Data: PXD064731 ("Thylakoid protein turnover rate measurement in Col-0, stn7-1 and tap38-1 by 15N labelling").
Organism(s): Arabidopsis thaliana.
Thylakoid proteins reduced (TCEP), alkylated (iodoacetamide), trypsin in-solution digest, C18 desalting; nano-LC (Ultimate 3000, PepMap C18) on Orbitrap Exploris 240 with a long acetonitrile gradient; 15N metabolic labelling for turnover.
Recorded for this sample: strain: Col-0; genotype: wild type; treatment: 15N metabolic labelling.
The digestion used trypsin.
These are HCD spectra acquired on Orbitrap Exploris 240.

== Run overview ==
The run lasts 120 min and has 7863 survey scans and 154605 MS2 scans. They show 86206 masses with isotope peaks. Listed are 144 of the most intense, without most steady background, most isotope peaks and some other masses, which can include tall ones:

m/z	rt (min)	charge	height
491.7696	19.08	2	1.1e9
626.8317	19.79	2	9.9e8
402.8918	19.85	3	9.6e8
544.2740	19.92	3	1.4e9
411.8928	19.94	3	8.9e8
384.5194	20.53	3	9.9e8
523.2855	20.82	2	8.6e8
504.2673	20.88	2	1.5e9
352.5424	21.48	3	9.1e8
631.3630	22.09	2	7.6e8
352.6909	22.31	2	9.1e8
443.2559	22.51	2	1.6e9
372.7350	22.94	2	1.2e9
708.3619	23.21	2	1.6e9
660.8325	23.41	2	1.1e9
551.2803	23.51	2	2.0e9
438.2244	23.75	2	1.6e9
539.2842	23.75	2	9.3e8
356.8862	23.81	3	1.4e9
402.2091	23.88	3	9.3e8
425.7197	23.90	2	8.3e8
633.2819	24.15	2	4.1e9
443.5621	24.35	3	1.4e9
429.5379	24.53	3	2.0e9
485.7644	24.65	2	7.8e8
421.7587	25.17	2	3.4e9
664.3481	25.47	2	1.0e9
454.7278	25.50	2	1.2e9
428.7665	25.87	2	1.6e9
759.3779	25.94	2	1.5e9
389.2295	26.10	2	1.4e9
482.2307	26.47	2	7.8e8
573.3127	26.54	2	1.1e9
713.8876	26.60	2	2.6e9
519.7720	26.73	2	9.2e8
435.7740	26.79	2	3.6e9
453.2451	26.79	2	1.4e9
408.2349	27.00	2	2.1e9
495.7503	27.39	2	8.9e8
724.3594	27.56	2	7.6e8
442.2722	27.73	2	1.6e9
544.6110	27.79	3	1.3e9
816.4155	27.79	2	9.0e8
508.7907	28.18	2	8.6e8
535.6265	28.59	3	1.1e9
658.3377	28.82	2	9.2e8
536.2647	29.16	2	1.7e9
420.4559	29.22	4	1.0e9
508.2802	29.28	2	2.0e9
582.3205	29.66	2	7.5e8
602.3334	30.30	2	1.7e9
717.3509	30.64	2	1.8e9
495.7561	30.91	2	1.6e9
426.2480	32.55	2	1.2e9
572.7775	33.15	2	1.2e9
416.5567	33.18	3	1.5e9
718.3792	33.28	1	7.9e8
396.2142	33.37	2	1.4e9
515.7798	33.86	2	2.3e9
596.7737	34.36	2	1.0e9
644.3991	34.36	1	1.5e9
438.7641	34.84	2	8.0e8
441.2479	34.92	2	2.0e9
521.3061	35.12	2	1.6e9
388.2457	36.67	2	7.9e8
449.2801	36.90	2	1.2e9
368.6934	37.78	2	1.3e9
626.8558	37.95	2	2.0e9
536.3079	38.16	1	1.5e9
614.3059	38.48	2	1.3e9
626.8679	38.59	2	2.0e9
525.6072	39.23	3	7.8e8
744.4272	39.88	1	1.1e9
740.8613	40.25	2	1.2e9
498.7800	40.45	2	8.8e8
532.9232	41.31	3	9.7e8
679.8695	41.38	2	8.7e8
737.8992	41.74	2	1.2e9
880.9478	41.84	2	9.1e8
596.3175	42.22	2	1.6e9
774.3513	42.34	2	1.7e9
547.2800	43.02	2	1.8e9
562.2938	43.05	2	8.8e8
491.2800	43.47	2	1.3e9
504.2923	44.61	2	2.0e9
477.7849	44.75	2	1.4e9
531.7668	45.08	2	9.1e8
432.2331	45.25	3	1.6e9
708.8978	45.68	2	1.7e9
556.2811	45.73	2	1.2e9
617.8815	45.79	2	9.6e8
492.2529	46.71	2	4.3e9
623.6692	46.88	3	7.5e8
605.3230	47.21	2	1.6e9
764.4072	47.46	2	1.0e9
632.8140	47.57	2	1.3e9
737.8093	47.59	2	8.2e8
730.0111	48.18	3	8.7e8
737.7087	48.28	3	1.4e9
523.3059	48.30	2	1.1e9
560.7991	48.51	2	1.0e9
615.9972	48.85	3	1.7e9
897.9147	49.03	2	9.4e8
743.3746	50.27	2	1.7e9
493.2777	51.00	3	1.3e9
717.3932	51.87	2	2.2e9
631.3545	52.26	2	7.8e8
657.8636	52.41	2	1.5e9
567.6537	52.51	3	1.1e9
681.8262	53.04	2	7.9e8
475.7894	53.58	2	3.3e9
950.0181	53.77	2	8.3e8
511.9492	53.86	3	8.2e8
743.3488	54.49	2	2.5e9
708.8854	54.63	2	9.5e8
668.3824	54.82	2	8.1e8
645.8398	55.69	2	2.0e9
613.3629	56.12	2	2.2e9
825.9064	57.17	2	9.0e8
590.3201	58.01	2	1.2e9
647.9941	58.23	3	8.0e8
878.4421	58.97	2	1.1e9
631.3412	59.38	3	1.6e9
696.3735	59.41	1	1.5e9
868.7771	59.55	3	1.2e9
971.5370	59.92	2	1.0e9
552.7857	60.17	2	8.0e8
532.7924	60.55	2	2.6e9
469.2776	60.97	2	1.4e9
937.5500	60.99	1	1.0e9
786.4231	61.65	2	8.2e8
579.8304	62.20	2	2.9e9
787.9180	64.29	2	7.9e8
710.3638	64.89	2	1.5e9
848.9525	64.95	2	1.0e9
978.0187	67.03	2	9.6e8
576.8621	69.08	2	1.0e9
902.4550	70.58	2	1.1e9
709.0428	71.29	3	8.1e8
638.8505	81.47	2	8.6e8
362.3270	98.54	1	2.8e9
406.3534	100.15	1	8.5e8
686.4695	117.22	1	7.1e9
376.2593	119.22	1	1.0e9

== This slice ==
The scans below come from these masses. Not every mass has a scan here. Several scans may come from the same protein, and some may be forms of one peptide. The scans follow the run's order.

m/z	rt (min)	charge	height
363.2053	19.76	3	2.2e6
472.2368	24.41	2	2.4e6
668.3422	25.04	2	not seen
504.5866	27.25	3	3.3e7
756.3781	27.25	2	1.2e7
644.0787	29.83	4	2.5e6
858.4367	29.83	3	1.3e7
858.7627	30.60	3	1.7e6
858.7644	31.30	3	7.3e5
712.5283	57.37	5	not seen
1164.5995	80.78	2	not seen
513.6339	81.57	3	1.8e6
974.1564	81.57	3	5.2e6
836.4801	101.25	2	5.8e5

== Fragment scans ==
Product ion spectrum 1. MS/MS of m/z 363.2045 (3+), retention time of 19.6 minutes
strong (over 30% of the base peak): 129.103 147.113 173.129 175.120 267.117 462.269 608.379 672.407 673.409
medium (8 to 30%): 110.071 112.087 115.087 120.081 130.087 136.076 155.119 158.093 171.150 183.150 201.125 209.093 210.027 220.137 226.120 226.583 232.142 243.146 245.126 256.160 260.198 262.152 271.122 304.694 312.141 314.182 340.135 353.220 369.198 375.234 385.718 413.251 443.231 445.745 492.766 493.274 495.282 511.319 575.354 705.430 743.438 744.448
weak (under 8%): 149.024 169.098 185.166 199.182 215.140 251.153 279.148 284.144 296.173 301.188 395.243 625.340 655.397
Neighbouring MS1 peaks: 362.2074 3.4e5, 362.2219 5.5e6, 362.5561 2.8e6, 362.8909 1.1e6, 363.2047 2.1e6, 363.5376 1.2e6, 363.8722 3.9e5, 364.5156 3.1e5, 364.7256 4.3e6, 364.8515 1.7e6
Peaks accounted for:
112.087 → immonium R-NH3
129.103 → y1-H2O
130.087 → y1-NH3
147.113 → y1
260.198 → y2
271.122 → b2-NH3
First choice: MRPNDTILK
Estimated probability: 0.90
Likely co-fragmented peptide: VNKAPLSLSR [z=3] - y1 175.120, y2 262.152, y3 375.234, b4 413.251, y4 462.269, y5 575.354, y6 672.407, y7 743.438

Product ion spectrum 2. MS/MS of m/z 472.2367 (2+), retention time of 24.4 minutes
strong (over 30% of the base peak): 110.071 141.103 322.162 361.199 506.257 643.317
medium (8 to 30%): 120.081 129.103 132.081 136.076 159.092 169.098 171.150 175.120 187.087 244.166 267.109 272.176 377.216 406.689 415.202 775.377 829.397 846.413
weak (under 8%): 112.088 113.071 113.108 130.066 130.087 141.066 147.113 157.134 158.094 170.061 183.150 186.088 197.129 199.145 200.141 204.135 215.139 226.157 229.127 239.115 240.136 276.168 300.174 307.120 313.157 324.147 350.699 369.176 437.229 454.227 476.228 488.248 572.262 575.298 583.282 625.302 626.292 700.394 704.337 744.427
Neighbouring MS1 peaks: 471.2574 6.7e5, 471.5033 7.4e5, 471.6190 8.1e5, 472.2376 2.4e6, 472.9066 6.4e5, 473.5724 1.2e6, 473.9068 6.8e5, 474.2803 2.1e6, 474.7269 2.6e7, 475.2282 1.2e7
Peaks accounted for:
112.088 → immonium R-NH3
141.103 → a2
158.094 → y1-NH3
159.092 → immonium W
169.098 → b2
175.120 → y1
240.136 → b3
361.199 → y2
369.176 → b4
415.202 → y7-NH3++
476.228 → y3
575.298 → y4
583.282 → b6
704.337 → y5
775.377 → y6
829.397 → y7-NH3
846.413 → y7
First choice: PAAEVDWR
Estimated probability: 0.99

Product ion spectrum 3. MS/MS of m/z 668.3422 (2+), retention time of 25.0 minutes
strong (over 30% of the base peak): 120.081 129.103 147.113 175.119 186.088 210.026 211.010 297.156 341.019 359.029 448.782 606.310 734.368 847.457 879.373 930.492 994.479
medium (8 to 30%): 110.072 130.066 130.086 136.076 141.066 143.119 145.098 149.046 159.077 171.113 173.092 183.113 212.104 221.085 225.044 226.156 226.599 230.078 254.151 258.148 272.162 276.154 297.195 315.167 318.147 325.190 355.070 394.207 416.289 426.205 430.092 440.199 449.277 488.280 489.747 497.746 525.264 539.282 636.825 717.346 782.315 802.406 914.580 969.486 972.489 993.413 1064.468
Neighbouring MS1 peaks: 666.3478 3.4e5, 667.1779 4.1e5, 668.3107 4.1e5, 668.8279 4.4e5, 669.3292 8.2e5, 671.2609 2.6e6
Peaks accounted for: none
First choice: unassigned

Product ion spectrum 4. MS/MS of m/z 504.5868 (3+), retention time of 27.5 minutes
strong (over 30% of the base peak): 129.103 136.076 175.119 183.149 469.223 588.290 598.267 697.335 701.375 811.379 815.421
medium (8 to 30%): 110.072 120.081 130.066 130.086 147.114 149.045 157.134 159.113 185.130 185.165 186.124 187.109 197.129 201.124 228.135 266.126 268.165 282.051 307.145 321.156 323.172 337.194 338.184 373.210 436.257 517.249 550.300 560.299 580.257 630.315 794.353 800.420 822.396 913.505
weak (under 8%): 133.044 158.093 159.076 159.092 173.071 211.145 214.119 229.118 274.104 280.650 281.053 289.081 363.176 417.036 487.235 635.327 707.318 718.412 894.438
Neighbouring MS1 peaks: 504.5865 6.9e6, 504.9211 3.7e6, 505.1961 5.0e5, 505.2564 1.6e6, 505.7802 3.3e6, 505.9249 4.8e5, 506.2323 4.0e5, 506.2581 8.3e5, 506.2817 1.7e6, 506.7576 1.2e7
Peaks accounted for:
110.072 → immonium H
136.076 → immonium Y
157.134 → internal AI-CO
158.093 → y1-NH3
175.119 → y1
185.130 → internal AI
186.124 → internal NV-CO
201.124 → internal VE-CO
214.119 → internal NV
228.135 → internal IN
229.118 → internal VE
266.126 → b3
321.156 → y2-NH3
323.172 → internal PPGA
338.184 → y2
363.176 → b4
436.257 → internal PPGAI
469.223 → y3
517.249 → b6
550.300 → internal PPGAIN
560.299 → a7
580.257 → y4-H2O
588.290 → b7
598.267 → y4
697.335 → y5
701.375 → b8
794.353 → y6-NH3
811.379 → y6
815.421 → b9
First choice: AGHPPGAINVEMYR
Estimated probability: 0.99

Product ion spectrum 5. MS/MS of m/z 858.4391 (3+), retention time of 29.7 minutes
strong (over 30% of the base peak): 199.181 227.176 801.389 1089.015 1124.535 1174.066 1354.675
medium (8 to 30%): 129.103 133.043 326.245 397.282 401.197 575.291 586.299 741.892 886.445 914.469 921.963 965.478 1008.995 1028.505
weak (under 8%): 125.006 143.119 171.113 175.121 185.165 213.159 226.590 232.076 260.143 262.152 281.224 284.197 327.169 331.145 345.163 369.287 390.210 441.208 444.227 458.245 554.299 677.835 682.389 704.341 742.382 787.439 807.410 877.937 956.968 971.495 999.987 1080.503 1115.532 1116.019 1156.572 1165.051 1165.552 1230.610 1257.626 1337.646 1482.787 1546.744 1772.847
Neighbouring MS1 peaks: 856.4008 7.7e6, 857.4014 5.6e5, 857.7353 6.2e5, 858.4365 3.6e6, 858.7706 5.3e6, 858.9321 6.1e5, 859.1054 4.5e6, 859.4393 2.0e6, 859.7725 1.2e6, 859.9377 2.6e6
Peaks accounted for:
133.043 → immonium C(cam)
143.119 → internal VA-CO
171.113 → internal VA
175.121 → y1
185.165 → internal IV-CO
199.181 → a2
213.159 → internal IV
227.176 → b2
232.076 → internal AC(+57.02)
260.143 → internal MK
262.152 → y2
284.197 → internal IVA
326.245 → b3
327.169 → internal PTQ
331.145 → internal VAC(+57.02)
369.287 → a4
390.210 → y3
397.282 → b4
401.197 → y7++
441.208 → internal PTQN
444.227 → internal IVAC(+57.02)
458.245 → internal TMKP
554.299 → internal PTQNL
575.291 → y5
677.835 → y12++
704.341 → y6
741.892 → y13++
801.389 → y7
807.410 → y14++
886.445 → y16++
914.469 → y8
921.963 → y17++
956.968 → y18-NH3++
965.478 → y18++
1008.995 → y19++
1028.505 → y9
1080.503 → y20-NH3++
1089.015 → y20++
1115.532 → y21-H2O++
1116.019 → y21-NH3++
1124.535 → y21++
1156.572 → y10
1165.051 → y22-H2O++
1165.552 → y22-NH3++
1174.066 → y22++
1230.610 → y23++
1257.626 → y11
1337.646 → y12-NH3
1354.675 → y12
1482.787 → y13
First choice: IIVAC(+57.02)SSAGTMKPTQNLPEGQQSR
Estimated probability: 0.99

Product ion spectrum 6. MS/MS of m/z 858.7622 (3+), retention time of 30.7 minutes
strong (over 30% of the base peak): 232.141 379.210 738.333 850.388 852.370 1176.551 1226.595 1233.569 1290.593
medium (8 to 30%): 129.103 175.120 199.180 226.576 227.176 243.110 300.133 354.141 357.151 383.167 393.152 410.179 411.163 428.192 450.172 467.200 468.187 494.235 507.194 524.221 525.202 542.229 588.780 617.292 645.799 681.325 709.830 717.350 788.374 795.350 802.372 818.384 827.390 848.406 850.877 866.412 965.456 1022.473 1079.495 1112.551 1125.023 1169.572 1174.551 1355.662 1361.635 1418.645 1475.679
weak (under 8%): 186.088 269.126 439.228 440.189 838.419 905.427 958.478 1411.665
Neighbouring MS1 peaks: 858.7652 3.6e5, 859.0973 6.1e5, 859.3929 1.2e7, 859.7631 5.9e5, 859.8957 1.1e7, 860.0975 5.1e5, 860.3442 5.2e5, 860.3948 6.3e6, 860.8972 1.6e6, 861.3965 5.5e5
Peaks accounted for:
175.120 → y1
199.180 → a2
227.176 → b2
802.372 → y7
1125.023 → y21++
1174.551 → y22++
1355.662 → y12
First choice: IIVAC(+57.02)SSAGTMKPTQNLPEGQ(+0.98)QSR
Estimated probability: 0.30
Alternative assignments: IIVAC(+57.02)SSAGTMKPTQNLPEGQQ(+0.98)SR (confidence 0.30)
The peaks do not settle the modification site.

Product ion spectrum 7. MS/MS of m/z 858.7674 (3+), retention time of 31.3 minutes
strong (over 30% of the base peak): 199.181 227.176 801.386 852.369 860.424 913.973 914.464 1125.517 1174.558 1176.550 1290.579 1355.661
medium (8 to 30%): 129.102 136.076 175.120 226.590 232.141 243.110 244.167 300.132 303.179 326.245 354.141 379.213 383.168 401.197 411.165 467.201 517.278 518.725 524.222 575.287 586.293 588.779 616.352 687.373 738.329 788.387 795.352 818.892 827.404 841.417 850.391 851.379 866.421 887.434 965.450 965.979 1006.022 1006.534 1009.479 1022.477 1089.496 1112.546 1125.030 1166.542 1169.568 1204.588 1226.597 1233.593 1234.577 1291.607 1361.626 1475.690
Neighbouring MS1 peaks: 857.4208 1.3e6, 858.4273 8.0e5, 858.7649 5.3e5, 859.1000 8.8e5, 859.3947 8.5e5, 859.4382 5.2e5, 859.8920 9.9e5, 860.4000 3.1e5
Against scan 5, the neutral mass is about 0.98 Da heavier. Recurring here: that scan's b2, b3, y1, y5, y7, y7++ and y8. Moved by the same mass, divided by the ion's charge: that scan's y12 to 1355.661, y18++ to 965.979, y19++ to 1009.479, y20++ to 1089.496, y21++ to 1125.030.
Peaks accounted for:
175.120 → y1
199.181 → a2
227.176 → b2
326.245 → b3
401.197 → y7++
575.287 → y5
801.386 → y7
841.417 → b9-H2O
887.434 → b17++
914.464 → y8
965.979 → y18++
1009.479 → y19++
1089.496 → y20++
1125.030 → y21++
1174.558 → y22++
1355.661 → y12
First choice: IIVAC(+57.02)SSAGTMKPTQN(+0.98)LPEGQQSR
Estimated probability: 0.60
Alternative assignments: IIVAC(+57.02)SSAGTMKPTQ(+0.98)NLPEGQQSR (confidence 0.25)
The peaks do not settle the modification site.

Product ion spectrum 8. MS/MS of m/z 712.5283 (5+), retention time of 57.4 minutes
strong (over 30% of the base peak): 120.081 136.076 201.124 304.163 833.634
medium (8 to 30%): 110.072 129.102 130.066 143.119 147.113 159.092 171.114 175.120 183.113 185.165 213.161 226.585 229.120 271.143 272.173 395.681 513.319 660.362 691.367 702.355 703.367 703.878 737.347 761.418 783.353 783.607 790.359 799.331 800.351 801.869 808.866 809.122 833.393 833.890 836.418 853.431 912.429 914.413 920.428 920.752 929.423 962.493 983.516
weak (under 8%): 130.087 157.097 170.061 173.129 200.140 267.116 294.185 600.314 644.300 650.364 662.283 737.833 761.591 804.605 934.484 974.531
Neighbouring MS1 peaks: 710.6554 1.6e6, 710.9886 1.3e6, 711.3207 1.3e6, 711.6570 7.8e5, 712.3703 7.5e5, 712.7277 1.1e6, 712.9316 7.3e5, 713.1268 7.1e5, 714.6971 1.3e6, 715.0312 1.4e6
Peaks accounted for:
110.072 → immonium H
120.081 → immonium F
175.120 → y1
201.124 → a2
229.120 → b2
267.116 → y4++
304.163 → y2
644.300 → y10++
662.283 → y5
737.347 → y12++
799.331 → y6
801.869 → y13++
912.429 → y7
920.428 → b17-H2O++
920.752 → b25+++
929.423 → b17++
First choice: DLVTSHFDSGRPTEEEGVEDAFEVLHENDER
Estimated probability: 0.90

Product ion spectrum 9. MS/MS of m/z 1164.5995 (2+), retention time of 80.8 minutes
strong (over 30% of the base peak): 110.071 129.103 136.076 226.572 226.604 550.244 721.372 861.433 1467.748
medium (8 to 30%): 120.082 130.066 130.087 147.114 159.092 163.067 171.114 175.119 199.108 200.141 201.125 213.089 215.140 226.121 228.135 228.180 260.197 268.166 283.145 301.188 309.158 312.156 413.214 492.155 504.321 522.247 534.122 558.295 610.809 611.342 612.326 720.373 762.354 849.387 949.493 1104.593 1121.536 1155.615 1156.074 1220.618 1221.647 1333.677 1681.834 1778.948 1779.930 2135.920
Peaks accounted for:
110.071 → immonium H
129.103 → y1-H2O
130.087 → y1-NH3
136.076 → immonium Y
147.114 → y1
171.114 → internal VA
199.108 → internal PT
201.125 → internal LS
215.140 → internal TL
260.197 → y2
504.321 → y4
522.247 → a5
550.244 → b5
610.809 → b11++
861.433 → b8
949.493 → y17-H2O++
1121.536 → b10
1156.074 → precursor-NH3++
1220.618 → b11
1333.677 → b12
1467.748 → y13
1778.948 → y16
First choice: C(+39.99)VAVHPTLPYVLSSSDDMLIK
Estimated probability: 0.35

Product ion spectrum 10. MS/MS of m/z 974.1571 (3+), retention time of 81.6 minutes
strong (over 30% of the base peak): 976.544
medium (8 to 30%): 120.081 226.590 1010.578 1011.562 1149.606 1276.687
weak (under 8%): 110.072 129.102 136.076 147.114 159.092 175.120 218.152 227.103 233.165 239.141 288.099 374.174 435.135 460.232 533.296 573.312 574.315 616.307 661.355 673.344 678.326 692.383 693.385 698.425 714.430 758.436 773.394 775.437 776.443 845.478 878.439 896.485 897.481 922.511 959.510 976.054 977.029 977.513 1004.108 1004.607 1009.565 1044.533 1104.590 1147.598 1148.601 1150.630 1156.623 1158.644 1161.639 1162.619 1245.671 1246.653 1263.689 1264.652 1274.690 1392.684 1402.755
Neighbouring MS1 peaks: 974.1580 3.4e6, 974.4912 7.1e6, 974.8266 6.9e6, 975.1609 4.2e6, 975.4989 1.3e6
Peaks accounted for:
120.081 → immonium F
129.102 → y1-H2O
147.114 → y1
218.152 → y2
533.296 → y5
574.315 → y10++
661.355 → y6
692.383 → b6
878.439 → b16-H2O++
896.485 → b8
1009.565 → b9
1147.598 → y10
1156.623 → b10
First choice: RLGFAFFGIFSGTEENPEFIQSVEAK
Estimated probability: 0.90

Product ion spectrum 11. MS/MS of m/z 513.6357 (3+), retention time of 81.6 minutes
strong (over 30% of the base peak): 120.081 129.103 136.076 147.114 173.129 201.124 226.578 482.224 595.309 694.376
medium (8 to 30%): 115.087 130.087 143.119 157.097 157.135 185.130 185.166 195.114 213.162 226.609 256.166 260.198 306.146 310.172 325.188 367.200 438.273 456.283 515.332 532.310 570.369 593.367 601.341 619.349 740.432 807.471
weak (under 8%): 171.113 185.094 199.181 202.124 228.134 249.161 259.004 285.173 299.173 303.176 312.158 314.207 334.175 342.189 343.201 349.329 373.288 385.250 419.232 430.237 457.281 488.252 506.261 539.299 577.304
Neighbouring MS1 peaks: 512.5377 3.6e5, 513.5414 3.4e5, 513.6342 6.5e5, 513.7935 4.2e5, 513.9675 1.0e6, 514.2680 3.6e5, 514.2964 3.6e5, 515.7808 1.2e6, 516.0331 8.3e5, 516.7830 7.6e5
Peaks accounted for:
129.103 → y1-H2O
130.087 → y1-NH3
136.076 → immonium Y
147.114 → y1
157.135 → internal IA-CO
173.129 → a2
185.130 → internal IA
185.166 → internal LV-CO
201.124 → b2
213.162 → internal LV
256.166 → internal IAA
306.146 → internal AAY
310.172 → y2
314.207 → b3
367.200 → y3
385.250 → b4
419.232 → internal IAAY
438.273 → b5-H2O
456.283 → b5
482.224 → y4
595.309 → y5
601.341 → b6-H2O
619.349 → b6
694.376 → y6
807.471 → y7
First choice: SLIAAYLLVLN(+0.98)GYK
Estimated probability: 0.99

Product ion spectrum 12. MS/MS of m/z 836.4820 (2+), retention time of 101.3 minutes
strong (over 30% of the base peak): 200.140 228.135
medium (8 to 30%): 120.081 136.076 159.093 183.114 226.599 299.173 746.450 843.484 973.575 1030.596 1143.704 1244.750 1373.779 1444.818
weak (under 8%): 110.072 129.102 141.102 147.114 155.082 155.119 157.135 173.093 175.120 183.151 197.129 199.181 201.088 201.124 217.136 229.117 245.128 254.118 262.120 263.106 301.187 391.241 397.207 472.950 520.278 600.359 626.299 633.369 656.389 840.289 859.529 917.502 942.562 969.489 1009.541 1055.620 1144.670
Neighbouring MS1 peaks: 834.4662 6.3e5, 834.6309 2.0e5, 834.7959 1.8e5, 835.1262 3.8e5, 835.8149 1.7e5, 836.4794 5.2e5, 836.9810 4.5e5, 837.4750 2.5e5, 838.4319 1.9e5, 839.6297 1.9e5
Peaks accounted for:
129.102 → y1-H2O
147.114 → y1
173.093 → internal AE-CO
200.140 → a2
201.088 → internal AE
228.135 → b2
299.173 → b3
391.241 → y3
520.278 → y4
633.369 → y5
746.450 → y6
859.529 → y7
973.575 → y8
1244.750 → y11
1373.779 → y12
1444.818 → y13
First choice: NIAETGLNLLLEMLK
Estimated probability: 0.90

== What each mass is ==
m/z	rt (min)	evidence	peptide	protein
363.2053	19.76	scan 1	MRPNDTILK	At1g07360
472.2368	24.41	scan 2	PAAEVDWR	At4g27700
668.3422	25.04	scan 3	unassigned	-
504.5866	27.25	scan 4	AGHPPGAINVEMYR	At4g27700
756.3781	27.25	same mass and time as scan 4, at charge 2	AGHPPGAINVEMYR	At4g27700
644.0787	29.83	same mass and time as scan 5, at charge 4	IIVAC(+57.02)SSAGTMKPTQNLPEGQQSR	At4g27700
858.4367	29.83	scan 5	IIVAC(+57.02)SSAGTMKPTQNLPEGQQSR	At4g27700
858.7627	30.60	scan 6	IIVAC(+57.02)SSAGTMKPTQNLPEGQ(+0.98)QSR (only a guess)	At4g27700, if the peptide is right
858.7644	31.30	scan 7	IIVAC(+57.02)SSAGTMKPTQN(+0.98)LPEGQQSR (site uncertain)	At4g27700
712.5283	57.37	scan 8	DLVTSHFDSGRPTEEEGVEDAFEVLHENDER	At1g52360
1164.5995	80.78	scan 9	C(+39.99)VAVHPTLPYVLSSSDDMLIK (only a guess)	At1g52360 (or a close relative), if the peptide is right
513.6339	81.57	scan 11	SLIAAYLLVLN(+0.98)GYK	At4g27700
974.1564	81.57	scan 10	RLGFAFFGIFSGTEENPEFIQSVEAK	At4g27700
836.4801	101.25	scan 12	NIAETGLNLLLEMLK	XPO1 (or a close relative)

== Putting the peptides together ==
- Scans 2, 4, 5, 7, 10 and 11: 5 peptides of Rhodanese-like domain-containing protein 14, chloroplastic (At4g27700, Q94A65). These scans cover residues 56-63, 104-117, 130-155 and 162-199 of its 224 residues. Scan 6 may belong here too.